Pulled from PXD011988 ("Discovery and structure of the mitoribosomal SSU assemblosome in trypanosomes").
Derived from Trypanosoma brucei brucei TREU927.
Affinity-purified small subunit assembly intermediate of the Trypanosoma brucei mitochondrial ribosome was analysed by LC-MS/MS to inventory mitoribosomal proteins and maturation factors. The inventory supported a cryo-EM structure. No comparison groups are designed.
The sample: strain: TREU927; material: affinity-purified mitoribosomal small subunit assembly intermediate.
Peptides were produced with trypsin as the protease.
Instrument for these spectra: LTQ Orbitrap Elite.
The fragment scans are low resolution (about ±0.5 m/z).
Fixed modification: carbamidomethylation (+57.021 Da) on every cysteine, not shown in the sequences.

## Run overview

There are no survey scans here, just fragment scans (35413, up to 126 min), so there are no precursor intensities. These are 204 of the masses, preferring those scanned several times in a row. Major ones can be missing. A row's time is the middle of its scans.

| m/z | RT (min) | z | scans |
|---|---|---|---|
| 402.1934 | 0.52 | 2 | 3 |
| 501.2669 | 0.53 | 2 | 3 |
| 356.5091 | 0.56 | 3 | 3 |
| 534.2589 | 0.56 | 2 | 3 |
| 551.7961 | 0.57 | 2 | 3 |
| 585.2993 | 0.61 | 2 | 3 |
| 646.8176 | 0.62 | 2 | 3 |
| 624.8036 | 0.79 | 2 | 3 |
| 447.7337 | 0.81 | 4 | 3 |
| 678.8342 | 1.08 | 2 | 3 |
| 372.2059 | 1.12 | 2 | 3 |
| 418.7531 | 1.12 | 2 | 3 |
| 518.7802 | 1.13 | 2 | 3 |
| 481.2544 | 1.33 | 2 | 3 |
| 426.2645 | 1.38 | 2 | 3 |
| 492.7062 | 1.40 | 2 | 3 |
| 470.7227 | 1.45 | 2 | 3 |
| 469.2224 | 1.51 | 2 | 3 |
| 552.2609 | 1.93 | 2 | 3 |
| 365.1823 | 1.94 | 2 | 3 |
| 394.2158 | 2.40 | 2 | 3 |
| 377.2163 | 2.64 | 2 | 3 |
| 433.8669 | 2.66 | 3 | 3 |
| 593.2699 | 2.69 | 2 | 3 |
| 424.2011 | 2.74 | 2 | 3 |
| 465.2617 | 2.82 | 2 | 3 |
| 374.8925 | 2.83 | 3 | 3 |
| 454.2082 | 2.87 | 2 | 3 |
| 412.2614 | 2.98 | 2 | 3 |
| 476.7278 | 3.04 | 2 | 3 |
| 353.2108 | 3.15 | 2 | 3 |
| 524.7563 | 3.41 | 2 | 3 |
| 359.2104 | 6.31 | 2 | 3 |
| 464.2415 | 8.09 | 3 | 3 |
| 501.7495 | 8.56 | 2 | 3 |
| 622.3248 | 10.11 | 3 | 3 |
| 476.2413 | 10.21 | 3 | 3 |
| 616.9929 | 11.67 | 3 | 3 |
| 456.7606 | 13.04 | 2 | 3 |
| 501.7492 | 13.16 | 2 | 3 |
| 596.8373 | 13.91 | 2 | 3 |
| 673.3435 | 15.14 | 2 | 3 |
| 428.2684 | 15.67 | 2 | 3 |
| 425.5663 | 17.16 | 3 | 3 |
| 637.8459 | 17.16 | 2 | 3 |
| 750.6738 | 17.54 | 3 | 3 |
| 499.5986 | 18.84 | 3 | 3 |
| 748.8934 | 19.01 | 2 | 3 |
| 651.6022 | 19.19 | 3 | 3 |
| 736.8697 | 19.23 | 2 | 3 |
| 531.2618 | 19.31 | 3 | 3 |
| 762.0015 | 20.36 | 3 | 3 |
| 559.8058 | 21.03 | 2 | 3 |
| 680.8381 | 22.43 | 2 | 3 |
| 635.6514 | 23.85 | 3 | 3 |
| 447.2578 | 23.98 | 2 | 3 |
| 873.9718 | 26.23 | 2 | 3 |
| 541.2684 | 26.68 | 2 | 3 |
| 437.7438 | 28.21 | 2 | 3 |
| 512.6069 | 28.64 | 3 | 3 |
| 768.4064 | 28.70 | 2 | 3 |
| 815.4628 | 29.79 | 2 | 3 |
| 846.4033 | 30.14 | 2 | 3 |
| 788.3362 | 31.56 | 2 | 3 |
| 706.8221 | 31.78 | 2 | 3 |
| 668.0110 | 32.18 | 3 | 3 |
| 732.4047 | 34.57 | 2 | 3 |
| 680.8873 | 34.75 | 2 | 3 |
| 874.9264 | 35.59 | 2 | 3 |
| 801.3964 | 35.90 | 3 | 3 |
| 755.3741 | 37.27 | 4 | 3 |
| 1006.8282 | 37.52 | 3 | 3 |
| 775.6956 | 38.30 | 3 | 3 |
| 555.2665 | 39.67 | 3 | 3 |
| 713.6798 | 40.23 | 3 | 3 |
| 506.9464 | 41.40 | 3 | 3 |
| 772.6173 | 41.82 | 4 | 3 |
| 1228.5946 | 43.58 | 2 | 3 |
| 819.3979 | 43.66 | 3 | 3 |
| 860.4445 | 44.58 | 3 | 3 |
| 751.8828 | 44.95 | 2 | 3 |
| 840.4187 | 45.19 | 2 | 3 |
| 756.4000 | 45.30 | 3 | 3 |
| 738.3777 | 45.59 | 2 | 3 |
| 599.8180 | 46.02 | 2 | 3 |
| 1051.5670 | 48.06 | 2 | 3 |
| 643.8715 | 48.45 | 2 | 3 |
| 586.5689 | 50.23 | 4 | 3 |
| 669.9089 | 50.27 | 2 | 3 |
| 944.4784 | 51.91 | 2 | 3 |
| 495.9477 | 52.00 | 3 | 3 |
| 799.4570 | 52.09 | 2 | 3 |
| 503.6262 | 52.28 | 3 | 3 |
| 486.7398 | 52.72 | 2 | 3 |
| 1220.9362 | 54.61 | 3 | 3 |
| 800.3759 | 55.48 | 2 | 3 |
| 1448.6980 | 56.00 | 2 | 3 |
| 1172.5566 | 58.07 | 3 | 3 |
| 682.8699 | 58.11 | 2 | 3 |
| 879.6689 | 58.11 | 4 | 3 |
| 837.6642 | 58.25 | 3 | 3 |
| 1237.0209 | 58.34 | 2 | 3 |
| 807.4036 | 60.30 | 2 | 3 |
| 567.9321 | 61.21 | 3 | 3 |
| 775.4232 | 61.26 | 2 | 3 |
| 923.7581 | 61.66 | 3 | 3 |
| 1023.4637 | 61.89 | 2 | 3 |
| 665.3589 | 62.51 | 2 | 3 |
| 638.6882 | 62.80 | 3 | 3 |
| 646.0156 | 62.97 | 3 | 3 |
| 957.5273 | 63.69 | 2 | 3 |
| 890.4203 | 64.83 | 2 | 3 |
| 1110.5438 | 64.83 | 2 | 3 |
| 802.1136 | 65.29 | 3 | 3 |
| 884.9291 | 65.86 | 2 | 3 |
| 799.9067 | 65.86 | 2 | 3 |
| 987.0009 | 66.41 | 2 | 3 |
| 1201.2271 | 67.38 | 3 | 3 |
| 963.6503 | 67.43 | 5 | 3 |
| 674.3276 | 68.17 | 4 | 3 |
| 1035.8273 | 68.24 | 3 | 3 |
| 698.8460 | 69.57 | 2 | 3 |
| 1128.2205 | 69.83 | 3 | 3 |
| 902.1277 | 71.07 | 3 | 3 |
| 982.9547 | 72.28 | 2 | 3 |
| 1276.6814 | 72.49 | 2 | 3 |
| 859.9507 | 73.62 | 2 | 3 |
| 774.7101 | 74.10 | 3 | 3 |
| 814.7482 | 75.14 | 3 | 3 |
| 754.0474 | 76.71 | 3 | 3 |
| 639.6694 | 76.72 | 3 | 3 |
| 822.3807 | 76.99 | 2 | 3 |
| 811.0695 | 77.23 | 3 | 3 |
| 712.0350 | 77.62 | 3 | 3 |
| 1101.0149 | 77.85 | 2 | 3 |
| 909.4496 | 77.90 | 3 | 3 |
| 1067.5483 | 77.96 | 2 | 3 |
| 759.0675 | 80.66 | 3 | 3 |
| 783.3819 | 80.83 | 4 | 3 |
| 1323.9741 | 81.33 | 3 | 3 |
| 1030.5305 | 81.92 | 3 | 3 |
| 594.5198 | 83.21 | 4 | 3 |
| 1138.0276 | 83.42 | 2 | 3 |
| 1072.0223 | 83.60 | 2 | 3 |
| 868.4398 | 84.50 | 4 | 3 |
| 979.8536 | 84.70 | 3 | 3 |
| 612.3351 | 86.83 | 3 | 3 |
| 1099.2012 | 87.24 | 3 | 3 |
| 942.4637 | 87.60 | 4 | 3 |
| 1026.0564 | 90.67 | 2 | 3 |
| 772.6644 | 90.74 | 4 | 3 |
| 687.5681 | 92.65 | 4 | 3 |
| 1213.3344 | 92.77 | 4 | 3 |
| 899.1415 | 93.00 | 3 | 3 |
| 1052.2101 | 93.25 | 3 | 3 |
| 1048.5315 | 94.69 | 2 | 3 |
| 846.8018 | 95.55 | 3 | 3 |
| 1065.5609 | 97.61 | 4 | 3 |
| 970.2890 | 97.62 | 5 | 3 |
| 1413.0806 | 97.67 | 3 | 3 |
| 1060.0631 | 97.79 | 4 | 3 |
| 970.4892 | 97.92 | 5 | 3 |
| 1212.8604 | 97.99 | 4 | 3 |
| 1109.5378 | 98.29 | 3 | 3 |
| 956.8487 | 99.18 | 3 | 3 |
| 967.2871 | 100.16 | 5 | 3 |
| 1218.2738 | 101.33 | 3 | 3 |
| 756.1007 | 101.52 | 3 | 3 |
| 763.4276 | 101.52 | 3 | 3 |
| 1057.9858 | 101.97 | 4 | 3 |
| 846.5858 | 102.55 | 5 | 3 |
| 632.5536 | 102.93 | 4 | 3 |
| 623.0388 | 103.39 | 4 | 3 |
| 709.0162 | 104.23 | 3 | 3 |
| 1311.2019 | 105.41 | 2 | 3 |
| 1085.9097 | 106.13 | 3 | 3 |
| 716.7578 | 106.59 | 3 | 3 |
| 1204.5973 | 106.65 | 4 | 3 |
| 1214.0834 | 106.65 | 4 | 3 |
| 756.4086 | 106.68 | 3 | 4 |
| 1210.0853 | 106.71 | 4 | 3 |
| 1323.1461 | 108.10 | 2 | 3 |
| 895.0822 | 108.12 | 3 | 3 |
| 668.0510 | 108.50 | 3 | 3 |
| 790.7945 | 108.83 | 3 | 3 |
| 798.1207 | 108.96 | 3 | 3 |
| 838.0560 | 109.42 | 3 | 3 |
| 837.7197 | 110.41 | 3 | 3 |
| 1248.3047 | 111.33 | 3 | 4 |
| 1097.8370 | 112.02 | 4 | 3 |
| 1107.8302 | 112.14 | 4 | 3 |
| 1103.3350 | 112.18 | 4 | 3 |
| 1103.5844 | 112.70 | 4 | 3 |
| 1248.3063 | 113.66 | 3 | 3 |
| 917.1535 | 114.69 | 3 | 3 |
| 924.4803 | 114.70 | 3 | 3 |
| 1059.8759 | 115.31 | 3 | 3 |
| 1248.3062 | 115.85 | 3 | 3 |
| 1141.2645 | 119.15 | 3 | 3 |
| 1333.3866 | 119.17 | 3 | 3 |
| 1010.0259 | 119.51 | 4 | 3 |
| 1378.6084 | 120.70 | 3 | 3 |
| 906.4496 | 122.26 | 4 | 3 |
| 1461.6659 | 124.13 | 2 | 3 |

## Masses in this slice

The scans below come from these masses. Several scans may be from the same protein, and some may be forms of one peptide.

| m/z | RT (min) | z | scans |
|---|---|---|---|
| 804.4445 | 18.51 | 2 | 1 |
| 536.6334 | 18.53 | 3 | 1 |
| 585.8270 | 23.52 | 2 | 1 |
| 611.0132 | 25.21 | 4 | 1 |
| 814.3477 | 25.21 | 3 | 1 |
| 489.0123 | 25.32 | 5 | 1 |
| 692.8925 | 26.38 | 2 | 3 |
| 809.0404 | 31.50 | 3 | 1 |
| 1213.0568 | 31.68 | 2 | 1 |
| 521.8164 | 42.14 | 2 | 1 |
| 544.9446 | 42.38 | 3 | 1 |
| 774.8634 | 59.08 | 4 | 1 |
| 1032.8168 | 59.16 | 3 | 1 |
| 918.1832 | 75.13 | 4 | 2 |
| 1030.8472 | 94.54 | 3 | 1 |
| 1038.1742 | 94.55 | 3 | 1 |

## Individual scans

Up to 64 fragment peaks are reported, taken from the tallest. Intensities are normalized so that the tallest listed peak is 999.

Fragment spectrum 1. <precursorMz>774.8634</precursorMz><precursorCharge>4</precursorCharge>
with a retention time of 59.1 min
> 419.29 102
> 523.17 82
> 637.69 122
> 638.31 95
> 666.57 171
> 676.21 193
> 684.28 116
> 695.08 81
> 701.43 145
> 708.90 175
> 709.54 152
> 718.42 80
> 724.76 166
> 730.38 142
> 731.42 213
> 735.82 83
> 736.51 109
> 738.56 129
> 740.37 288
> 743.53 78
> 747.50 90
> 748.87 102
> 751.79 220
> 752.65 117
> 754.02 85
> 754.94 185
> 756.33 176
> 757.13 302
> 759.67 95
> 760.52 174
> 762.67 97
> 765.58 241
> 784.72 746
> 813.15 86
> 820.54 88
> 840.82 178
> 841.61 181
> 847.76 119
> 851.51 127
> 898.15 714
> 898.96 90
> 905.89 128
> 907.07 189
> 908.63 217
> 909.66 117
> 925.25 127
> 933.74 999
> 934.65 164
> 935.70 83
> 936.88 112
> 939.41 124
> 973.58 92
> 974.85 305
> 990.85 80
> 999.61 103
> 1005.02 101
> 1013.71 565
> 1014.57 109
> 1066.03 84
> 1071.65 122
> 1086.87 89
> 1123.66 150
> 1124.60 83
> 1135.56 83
Labelled peaks:
- 708.90: b12++
- 743.53: y18-H2O+++
- 765.58: b13++
- 784.72: y12++
- 840.82: y13++
- 851.51: b7
- 898.15: y14++
- 908.63: b8
- 909.66: b8 isotope
- 933.74: y15++
- 1013.71: y16++
- 1071.65: b9
- 1123.66: y18++
- 1135.56: y8
Candidates, best first:
1. KPVYSYLGYCANIPGYDWTQHWSYK [0.99]

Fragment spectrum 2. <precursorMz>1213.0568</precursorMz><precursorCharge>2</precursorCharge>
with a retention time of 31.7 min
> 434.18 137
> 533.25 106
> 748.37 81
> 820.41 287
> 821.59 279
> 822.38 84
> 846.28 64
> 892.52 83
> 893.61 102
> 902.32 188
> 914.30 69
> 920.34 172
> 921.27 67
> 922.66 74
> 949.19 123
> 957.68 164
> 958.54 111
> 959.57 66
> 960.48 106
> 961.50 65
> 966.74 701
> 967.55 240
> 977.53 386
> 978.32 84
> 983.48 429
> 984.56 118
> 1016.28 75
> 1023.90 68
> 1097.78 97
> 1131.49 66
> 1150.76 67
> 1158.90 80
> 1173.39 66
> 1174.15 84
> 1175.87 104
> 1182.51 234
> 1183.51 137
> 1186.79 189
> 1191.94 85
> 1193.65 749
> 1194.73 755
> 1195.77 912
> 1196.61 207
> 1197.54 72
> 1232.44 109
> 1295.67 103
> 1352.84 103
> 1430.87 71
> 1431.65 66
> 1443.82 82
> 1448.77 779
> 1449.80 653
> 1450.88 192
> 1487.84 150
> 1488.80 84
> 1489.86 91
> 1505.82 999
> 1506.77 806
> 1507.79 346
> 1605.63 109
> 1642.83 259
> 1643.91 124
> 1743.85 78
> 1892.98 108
Labelled peaks:
- 434.18: y4
- 533.25: y5
- 820.41: y8
- 902.32: b8-H2O
- 920.34: b8
- 921.27: b8 isotope
- 957.68: y19-H2O++
- 966.74: y19++
- 977.53: b9
- 983.48: y9
- 984.56: y9 isotope
- 1023.90: y20++
- 1097.78: y21++
- 1131.49: b11
- 1193.65: y11
- 1232.44: b12
- 1430.87: y14-H2O
- 1448.77: y14
- 1449.80: y14 isotope
- 1487.84: y15-H2O
- 1488.80: y15-H2O isotope
- 1505.82: y15
- 1506.77: y15 isotope
- 1605.63: b15
- 1642.83: y16
- 1643.91: y16 isotope
- 1743.85: y17
Candidates, best first:
1. CAFDSTTHGPGTPLYGTEVGTTR [0.99]

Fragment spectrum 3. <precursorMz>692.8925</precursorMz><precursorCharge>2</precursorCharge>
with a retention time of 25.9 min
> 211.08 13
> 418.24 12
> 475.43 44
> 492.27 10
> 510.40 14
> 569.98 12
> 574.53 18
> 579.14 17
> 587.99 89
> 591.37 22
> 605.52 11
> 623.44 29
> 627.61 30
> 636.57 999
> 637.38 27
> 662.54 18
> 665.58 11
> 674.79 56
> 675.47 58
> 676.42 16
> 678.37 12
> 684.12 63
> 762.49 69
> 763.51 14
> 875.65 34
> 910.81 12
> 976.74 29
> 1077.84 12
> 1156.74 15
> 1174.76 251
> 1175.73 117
Labelled peaks:
- 475.43: y5
- 510.40: b5
- 574.53: y6
- 587.99: y12++
- 623.44: b6
- 627.61: y13-H2O++
- 636.57: y13++
- 675.47: y7
- 676.42: y7 isotope
- 684.12: precursor-H2O++
- 762.49: y8
- 763.51: y8 isotope
- 875.65: y9
- 976.74: y10
- 1156.74: y12-H2O
- 1174.76: y12
- 1175.73: y12 isotope
Candidates, best first:
1. IPPTTLSTVGSGVR [0.99]

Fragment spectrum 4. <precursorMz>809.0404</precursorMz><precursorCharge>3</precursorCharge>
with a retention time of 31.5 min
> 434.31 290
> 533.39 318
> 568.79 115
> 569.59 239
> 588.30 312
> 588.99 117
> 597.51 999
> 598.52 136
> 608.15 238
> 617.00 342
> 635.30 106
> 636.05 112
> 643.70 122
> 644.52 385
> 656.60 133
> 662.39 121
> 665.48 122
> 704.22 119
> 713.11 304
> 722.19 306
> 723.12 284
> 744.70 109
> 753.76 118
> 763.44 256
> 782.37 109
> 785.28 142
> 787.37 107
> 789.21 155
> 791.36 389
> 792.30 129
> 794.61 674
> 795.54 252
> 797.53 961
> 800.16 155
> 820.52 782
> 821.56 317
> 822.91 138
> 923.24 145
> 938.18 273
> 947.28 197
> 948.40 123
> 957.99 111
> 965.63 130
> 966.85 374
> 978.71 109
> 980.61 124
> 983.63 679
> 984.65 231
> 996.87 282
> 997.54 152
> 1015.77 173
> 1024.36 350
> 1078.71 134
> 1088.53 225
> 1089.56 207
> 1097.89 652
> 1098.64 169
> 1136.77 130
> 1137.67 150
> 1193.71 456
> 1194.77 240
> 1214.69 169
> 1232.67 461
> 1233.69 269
The same neutral mass as scan 2, at another charge and at about the same time. Recurring here: scan 2's y4, y5, y8, y9, y11, y19++, y20++ and y21++.
Labelled peaks:
- 434.31: y4
- 533.39: y5
- 597.51: y11++
- 617.00: b12++
- 662.39: y6
- 665.48: b13++
- 713.11: b14-H2O++
- 722.19: b14++
- 753.76: y15++
- 763.44: y7
- 794.61: b15-H2O++
- 820.52: y8
- 821.56: y8 isotope
- 822.91: b16-H2O++
- 923.24: y18++
- 938.18: b18-H2O++
- 947.28: b18++
- 966.85: y19++
- 983.63: y9
- 984.65: y9 isotope
- 996.87: b19++
- 1024.36: y20++
- 1097.89: y21++
- 1193.71: y11
- 1194.77: y11 isotope
- 1232.67: b12
- 1233.69: b12 isotope
Candidates, best first:
1. CAFDSTTHGPGTPLYGTEVGTTR [0.99]

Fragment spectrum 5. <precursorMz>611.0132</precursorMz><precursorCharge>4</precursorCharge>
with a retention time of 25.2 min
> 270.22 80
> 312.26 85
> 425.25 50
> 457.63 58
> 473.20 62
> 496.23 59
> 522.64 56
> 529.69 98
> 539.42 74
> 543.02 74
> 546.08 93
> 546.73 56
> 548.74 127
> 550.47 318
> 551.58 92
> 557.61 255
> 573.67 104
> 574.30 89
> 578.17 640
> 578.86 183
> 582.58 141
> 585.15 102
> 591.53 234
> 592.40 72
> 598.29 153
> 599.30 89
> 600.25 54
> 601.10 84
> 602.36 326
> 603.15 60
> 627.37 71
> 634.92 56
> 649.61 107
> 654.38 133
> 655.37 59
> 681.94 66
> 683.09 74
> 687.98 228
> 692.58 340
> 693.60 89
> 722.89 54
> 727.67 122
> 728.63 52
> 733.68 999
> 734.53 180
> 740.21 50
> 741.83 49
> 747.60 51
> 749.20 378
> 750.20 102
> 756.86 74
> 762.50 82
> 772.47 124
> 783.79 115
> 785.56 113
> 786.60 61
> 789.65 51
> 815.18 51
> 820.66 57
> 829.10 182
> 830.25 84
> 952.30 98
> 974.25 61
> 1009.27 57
Labelled peaks:
- 312.26: y2
- 425.25: y3
- 496.23: b4
- 539.42: y4
- 557.61: y13+++
- 634.92: b10++
- 649.61: y15+++
- 654.38: y5
- 655.37: y5 isotope
- 687.98: y16+++
- 692.58: b11++
- 733.68: y17+++
- 749.20: b12++
- 762.50: y12-H2O++
- 772.47: b6
- 785.56: y6
- 786.60: y6 isotope
- 829.10: b13++
- 952.30: b15++
- 1009.27: b16++
Candidates, best first:
1. DQHDFEQRPDDICMDNLHR [0.99]

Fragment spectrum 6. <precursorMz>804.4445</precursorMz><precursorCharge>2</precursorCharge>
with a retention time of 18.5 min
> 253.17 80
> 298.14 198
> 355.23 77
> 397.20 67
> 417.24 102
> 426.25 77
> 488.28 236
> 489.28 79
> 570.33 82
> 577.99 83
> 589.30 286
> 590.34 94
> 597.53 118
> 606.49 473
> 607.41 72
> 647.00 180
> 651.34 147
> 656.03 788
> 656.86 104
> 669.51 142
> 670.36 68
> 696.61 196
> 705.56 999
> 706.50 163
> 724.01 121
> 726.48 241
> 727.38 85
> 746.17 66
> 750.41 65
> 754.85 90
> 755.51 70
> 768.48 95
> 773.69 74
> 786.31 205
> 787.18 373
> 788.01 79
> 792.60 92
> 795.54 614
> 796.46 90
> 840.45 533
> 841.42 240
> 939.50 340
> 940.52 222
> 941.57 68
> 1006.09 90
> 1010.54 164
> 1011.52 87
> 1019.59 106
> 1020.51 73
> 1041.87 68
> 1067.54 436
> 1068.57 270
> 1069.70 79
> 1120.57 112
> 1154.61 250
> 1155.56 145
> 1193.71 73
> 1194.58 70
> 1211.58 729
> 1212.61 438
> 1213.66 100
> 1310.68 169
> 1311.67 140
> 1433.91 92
Labelled peaks:
- 298.14: b3
- 397.20: b4
- 417.24: y3
- 426.25: a5
- 488.28: y4
- 489.28: y4 isotope
- 570.33: a7
- 577.99: y11++
- 589.30: y5
- 590.34: y5 isotope
- 606.49: y12++
- 647.00: y13-H2O++
- 651.34: b8-H2O
- 656.03: y13++
- 669.51: b8
- 670.36: b8 isotope
- 705.56: y14++
- 726.48: y6
- 727.38: y6 isotope
- 750.41: b9-H2O
- 754.85: y15++
- 768.48: b9
- 795.54: precursor-H2O++
- 840.45: y7
- 841.42: y7 isotope
- 939.50: y8
- 940.52: y8 isotope
- 1010.54: y9
- 1011.52: y9 isotope
- 1019.59: b11
- 1020.51: b11 isotope
- 1067.54: y10
- 1068.57: y10 isotope
- 1120.57: b12
- 1154.61: y11
- 1155.56: y11 isotope
- 1193.71: y12-H2O
- 1211.58: y12
- 1212.61: y12 isotope
- 1310.68: y13
- 1311.67: y13 isotope
- 1433.91: b15
Candidates, best first:
1. VVVVGSGAVNHTALER [0.99]

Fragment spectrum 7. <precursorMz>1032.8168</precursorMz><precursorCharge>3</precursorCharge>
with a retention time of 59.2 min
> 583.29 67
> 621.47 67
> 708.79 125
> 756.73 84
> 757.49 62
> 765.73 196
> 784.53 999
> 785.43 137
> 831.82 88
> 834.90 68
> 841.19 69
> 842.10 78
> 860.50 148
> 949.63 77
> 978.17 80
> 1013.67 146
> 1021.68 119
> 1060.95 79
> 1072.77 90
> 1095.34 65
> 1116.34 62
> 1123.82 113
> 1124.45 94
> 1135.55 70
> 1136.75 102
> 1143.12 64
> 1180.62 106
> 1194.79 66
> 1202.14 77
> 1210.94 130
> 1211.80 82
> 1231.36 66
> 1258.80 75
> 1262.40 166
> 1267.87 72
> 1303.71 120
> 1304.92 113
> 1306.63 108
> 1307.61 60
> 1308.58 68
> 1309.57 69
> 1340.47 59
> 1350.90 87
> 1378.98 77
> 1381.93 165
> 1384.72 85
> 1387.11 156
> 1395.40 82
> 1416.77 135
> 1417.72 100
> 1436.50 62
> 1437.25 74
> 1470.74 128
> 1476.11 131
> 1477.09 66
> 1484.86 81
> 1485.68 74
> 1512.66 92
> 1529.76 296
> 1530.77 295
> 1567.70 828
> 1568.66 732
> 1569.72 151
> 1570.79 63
Same neutral mass as scan 1, at another charge and at about the same time. Recurring here: that scan's b12++, b13++, y8, y12++, y13++, y16++ and y18++.
Labelled peaks:
- 583.29: y4
- 708.79: b12++
- 765.73: b13++
- 784.53: y12++
- 841.19: y13++
- 949.63: y7
- 1013.67: y16++
- 1095.34: y17++
- 1123.82: y18++
- 1135.55: y8
- 1350.90: b22++
- 1387.11: y22++
- 1416.77: b12
- 1417.72: b12 isotope
- 1436.50: y23++
- 1470.74: y11
- 1484.86: y24++
- 1529.76: b13
- 1530.77: b13 isotope
- 1567.70: y12
- 1568.66: y12 isotope
Candidates, best first:
1. KPVYSYLGYCANIPGYDWTQHWSYK [0.99]

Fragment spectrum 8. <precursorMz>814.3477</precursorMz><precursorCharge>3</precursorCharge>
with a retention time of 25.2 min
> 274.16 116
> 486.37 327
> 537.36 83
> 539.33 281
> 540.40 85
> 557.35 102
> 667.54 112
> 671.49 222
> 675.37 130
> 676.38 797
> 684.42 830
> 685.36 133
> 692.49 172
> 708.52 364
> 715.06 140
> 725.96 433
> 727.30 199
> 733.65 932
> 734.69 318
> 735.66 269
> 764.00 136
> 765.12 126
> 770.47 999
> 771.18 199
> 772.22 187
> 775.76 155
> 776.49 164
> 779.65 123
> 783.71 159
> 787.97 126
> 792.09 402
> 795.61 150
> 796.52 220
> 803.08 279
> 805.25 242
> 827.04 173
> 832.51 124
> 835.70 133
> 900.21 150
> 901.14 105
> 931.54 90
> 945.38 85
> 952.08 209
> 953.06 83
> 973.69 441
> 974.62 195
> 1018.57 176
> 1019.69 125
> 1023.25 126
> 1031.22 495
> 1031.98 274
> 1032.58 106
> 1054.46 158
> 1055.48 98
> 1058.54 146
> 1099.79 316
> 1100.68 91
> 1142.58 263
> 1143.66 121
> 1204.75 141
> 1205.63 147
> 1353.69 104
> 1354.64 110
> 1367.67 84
The same neutral mass as scan 5, at another charge and at about the same time. The peaks in common include that scan's b11++, b15++, y4 and y17+++.
Labelled peaks:
- 539.33: y4
- 540.40: y4 isotope
- 692.49: b11++
- 733.65: y17+++
- 835.70: y13++
- 900.21: b7 or y14++
- 945.38: y7
- 952.08: b15++
- 973.69: y15++
- 1031.22: y16++
- 1058.54: y8
- 1099.79: y17++
Candidates, best first:
1. DQHDFEQRPDDICMDNLHR [0.90]

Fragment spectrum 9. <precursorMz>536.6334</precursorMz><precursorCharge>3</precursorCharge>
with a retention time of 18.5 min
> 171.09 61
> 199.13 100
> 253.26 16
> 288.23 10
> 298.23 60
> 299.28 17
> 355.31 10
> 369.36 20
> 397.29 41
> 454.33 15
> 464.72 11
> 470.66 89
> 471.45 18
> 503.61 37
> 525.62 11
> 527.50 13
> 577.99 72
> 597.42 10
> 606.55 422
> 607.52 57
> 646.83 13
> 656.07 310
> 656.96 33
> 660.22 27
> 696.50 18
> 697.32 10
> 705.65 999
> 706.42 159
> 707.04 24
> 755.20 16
Same neutral mass as scan 6, at another charge and at about the same time. Shared peaks include scan 6's b3, b4, y11++, y12++, y13++ and y14++.
Labelled peaks:
- 171.09: a2
- 199.13: b2
- 298.23: b3
- 397.29: b4
- 470.66: y8++ or y14+++
- 577.99: y11++
- 606.55: y12++
- 656.07: y13++
- 705.65: y14++
Candidates, best first:
1. VVVVGSGAVNHTALER [0.90]

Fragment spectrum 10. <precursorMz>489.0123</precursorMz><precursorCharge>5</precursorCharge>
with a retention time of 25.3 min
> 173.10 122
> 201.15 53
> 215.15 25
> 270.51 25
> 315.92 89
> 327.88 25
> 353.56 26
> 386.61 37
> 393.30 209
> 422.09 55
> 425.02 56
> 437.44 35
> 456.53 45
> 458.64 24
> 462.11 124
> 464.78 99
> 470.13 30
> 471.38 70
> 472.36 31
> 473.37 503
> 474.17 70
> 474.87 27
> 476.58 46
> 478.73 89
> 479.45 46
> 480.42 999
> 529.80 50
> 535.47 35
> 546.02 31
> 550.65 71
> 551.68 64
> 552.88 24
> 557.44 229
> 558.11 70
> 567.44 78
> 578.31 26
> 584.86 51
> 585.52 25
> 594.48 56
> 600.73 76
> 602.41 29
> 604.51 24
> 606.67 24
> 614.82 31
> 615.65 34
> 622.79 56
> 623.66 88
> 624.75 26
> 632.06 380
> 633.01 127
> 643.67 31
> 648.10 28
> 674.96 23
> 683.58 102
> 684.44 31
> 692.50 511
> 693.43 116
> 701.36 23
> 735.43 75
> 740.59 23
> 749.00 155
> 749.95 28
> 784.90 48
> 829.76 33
The same neutral mass as scan 5, at another charge and at about the same time. Shared peaks include scan 5's b11++, b12++ and y13+++.
Labelled peaks:
- 393.30: y6++
- 462.11: b11+++
- 473.37: y7++
- 557.44: y13+++
- 692.50: b11++
- 749.00: b12++
Candidates, best first:
1. DQHDFEQRPDDICMDNLHR [0.99]

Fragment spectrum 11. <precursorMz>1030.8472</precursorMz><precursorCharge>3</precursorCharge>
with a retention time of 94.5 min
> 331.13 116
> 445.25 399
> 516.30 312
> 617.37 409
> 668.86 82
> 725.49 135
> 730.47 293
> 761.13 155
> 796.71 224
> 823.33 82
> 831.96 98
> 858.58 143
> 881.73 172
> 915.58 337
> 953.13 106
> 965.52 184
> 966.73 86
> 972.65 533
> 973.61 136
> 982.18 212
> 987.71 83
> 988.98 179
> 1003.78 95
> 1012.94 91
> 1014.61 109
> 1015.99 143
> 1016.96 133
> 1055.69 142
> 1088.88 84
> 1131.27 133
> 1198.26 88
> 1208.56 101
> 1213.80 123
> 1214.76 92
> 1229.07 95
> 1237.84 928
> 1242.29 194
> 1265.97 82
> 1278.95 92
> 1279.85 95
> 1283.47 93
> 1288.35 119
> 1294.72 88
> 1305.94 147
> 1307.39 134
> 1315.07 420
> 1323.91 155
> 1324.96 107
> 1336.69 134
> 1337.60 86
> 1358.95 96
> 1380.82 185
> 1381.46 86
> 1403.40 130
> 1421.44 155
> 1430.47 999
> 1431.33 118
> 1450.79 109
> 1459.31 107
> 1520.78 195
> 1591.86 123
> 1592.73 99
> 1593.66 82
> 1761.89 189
Labelled peaks:
- 331.13: y3
- 445.25: y4
- 516.30: y5
- 617.37: y6
- 730.47: y7
- 761.13: b15++
- 796.71: b16++
- 831.96: b17++
- 858.58: y8
- 881.73: b18++
- 915.58: y9
- 965.52: b9
- 972.65: y10
- 973.61: y10 isotope
- 1003.78: b20++
- 1012.94: y21++
- 1088.88: b22++
- 1208.56: b12
- 1237.84: b25++
- 1278.95: y26++
- 1288.35: b26++
- 1307.39: y27++
- 1315.07: b27-H2O++
- 1323.91: b27++
- 1336.69: b13
- 1337.60: b13 isotope
- 1380.82: b28++
- 1421.44: b29-H2O++
- 1430.47: b29++
- 1520.78: b15
- 1591.86: b16
- 1592.73: b16 isotope
- 1761.89: b18
Candidates, best first:
1. CGFLGTSNQTAAQIAAAVDELGGQLTANVGR [0.99]

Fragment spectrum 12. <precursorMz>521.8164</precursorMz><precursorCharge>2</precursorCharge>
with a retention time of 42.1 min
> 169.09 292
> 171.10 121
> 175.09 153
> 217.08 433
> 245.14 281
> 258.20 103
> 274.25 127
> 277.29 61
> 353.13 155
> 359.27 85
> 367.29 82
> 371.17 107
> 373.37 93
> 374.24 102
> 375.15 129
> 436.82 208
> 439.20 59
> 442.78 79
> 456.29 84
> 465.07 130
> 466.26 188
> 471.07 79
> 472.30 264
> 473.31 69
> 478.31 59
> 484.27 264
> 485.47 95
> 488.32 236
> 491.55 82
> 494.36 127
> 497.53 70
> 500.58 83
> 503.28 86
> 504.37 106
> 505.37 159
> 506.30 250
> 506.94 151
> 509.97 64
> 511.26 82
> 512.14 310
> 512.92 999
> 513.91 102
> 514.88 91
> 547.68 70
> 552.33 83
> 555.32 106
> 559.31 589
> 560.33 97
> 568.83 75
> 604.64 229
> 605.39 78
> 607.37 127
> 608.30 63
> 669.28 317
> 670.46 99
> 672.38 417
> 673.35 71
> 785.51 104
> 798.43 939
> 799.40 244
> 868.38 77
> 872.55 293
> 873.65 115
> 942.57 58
Labelled peaks:
- 171.10: b2
- 175.09: y1
- 258.20: b3
- 274.25: y2
- 353.13: b4-H2O
- 371.17: b4
- 373.37: y3
- 436.82: y8++
- 456.29: a5
- 466.26: b5-H2O
- 484.27: b5
- 485.47: b5 isotope
- 488.32: y4
- 512.92: precursor-H2O++
- 555.32: b6
- 559.31: y5
- 560.33: y5 isotope
- 672.38: y6
- 673.35: y6 isotope
- 785.51: y7
- 868.38: b9
- 872.55: y8
- 873.65: y8 isotope
Candidates, best first:
1. AVSLLADVVR [0.99]

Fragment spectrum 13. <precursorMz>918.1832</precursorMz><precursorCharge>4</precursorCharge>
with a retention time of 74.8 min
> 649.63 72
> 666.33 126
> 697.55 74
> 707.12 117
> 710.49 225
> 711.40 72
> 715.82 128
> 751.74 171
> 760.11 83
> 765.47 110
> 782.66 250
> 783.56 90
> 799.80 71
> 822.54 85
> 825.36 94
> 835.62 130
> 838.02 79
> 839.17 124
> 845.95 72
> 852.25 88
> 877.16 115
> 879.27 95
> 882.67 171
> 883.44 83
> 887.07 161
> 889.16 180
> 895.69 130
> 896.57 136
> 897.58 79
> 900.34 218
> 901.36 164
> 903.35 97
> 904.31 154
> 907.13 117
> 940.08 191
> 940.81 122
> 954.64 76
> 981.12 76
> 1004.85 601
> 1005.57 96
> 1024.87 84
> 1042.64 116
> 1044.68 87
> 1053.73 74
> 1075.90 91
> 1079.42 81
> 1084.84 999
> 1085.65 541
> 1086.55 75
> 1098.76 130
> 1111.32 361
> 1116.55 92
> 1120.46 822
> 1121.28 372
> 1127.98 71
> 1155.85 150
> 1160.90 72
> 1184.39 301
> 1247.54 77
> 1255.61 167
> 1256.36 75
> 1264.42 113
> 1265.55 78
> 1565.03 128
Labelled peaks:
- 666.33: a6
- 710.49: y6
- 711.40: y6 isotope
- 715.82: b13++
- 765.47: b7
- 782.66: y14++
- 839.17: y15++
- 882.67: y16++
- 887.07: b16-H2O++
- 940.08: y17++
- 1004.85: y18++
- 1044.68: b19-H2O++
- 1053.73: b19++
- 1084.84: y19++
- 1098.76: y9
- 1111.32: y30+++ or y20-H2O++
- 1120.46: y20++
- 1155.85: y21++
- 1184.39: y22++
- 1264.42: y23++
Candidates, best first:
1. TVHIGWAFETCGAACEDSLPLALACEVPGPFHR picked at isotope +1 [0.90]

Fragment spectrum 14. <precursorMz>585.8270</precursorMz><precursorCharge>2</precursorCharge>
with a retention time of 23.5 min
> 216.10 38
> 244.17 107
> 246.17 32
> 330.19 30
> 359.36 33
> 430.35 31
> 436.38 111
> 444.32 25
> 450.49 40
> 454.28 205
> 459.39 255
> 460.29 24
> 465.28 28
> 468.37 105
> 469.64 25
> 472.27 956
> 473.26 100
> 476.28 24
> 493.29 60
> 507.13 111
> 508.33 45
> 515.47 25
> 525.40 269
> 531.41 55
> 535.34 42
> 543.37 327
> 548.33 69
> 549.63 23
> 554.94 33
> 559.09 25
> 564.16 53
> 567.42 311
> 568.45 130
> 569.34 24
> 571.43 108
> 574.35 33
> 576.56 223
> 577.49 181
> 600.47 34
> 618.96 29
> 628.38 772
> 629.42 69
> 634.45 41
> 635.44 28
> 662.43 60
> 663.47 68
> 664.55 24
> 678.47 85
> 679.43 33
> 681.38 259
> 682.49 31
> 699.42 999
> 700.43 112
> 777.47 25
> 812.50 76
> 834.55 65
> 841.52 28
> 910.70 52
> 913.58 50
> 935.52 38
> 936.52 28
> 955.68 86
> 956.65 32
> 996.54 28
Labelled peaks:
- 246.17: y2
- 359.36: b4
- 444.32: a5
- 454.28: b5-H2O or y4-H2O
- 472.27: y4 or b5
- 507.13: y10++
- 525.40: b6-H2O
- 543.37: b6
- 571.43: y5
- 600.47: b7
- 628.38: y6
- 629.42: y6 isotope
- 681.38: b8-H2O or y7-H2O
- 699.42: y7
- 700.43: y7 isotope
- 812.50: y8
- 913.58: y9
- 996.54: b11
Candidates, best first:
1. GTVTLAGVPEAR [0.99]

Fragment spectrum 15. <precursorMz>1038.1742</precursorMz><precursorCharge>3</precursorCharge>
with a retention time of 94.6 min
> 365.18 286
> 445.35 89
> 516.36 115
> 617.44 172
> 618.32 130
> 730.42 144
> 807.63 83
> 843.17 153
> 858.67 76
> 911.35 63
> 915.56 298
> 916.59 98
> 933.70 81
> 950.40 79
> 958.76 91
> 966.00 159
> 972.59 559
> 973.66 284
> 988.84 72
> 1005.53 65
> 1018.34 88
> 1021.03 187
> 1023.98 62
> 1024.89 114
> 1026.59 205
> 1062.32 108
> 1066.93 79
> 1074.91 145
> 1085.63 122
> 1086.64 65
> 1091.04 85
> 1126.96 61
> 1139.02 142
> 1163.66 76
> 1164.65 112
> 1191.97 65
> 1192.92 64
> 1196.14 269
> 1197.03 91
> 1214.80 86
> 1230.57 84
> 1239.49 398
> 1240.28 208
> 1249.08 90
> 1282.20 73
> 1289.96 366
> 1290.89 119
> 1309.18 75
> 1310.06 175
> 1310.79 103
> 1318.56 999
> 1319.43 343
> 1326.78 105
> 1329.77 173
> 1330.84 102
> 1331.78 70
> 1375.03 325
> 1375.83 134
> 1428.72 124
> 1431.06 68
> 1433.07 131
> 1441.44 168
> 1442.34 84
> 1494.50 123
Labelled peaks: no assignments
Candidates, best first: unassigned

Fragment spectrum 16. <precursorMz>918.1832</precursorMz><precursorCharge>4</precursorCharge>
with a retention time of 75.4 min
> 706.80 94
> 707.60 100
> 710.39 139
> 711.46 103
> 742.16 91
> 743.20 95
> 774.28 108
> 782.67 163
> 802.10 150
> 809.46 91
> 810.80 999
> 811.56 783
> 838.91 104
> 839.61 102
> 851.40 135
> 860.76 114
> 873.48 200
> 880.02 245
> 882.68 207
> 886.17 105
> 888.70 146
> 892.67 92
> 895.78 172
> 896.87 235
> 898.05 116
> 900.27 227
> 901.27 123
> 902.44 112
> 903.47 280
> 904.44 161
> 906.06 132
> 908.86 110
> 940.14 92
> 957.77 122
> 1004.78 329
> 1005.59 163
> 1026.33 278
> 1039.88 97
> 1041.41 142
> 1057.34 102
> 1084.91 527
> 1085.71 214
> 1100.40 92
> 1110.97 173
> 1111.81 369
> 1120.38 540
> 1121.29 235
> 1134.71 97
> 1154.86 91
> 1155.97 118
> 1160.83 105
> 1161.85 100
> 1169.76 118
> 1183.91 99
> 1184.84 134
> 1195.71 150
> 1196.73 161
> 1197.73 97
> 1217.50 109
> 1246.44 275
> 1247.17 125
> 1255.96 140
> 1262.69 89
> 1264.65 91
Labelled peaks:
- 710.39: y6
- 809.46: y7
- 882.68: y16++
- 940.14: y17++
- 1004.78: y18++
- 1041.41: b9
- 1084.91: y19++
- 1120.38: y20++
Candidates, best first:
1. TVHIGWAFETCGAACEDSLPLALACEVPGPFHR picked at isotope +1 [0.90]

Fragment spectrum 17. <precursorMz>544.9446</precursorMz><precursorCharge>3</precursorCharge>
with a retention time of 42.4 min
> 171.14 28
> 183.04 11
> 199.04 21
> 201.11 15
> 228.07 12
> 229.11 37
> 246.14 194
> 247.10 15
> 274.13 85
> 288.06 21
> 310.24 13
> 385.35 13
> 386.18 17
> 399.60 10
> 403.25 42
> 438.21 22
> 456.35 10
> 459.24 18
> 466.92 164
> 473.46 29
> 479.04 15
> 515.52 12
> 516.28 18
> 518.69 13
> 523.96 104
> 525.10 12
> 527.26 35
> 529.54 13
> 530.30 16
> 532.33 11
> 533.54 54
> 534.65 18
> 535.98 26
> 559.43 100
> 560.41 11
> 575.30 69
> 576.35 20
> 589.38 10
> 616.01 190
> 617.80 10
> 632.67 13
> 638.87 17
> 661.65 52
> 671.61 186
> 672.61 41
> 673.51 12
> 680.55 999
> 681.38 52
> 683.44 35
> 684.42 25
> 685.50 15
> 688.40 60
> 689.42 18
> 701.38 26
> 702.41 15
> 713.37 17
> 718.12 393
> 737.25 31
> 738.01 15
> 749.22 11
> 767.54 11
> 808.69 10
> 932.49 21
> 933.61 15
Labelled peaks:
- 246.14: a2
- 274.13: b2
- 403.25: b3
- 438.21: y3
- 466.92: y7++
- 473.46: b8++
- 523.96: y8++
- 559.43: y9++
- 575.30: y4
- 576.35: y4 isotope
- 616.01: y10++
- 671.61: y11-H2O++
- 680.55: y11++
- 688.40: y5
- 689.42: y5 isotope
- 701.38: b6
- 702.41: b6 isotope
- 932.49: y7
- 933.61: y7 isotope
Candidates, best first:
1. CIEIANPFLHQYK [0.99]

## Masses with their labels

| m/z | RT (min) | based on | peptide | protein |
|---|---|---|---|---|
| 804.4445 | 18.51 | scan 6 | VVVVGSGAVNHTALER | Tb05.28F8.230 |
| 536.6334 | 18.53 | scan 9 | VVVVGSGAVNHTALER | Tb05.28F8.230 |
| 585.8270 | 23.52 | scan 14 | GTVTLAGVPEAR | Tb05.28F8.230 |
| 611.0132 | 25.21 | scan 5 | DQHDFEQRPDDICMDNLHR | Tb05.28F8.230 |
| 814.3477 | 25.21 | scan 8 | DQHDFEQRPDDICMDNLHR | Tb05.28F8.230 |
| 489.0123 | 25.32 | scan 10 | DQHDFEQRPDDICMDNLHR | Tb05.28F8.230 |
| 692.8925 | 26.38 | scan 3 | IPPTTLSTVGSGVR | Tb05.28F8.230 |
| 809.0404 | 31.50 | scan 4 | CAFDSTTHGPGTPLYGTEVGTTR | Tb05.28F8.230 |
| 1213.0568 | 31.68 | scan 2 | CAFDSTTHGPGTPLYGTEVGTTR | Tb05.28F8.230 |
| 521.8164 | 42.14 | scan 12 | AVSLLADVVR | Tb05.28F8.230 |
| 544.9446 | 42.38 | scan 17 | CIEIANPFLHQYK | Tb05.28F8.230 |
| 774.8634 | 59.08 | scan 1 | KPVYSYLGYCANIPGYDWTQHWSYK | Tb05.28F8.230 |
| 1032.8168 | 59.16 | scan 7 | KPVYSYLGYCANIPGYDWTQHWSYK | Tb05.28F8.230 |
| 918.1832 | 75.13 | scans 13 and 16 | TVHIGWAFETCGAACEDSLPLALACEVPGPFHR picked at isotope +1 | Tb05.28F8.230 |
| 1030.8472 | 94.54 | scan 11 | CGFLGTSNQTAAQIAAAVDELGGQLTANVGR | Tb05.28F8.230 |
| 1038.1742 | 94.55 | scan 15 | not assigned | - |

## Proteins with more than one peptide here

- Scans 1, 2, 3, 4, 5, 6, 7, 8, 9, 10, 11, 12, 13, 14, 16 and 17: 10 peptides of Mitochondrial processing peptidase, beta subunit, putative (Tb05.28F8.230, Q57W51). These scans cover residues 31-44, 83-113, 130-139, 158-199, 218-233, 245-256, 271-303, 337-349 and 462-486 of its 489 residues.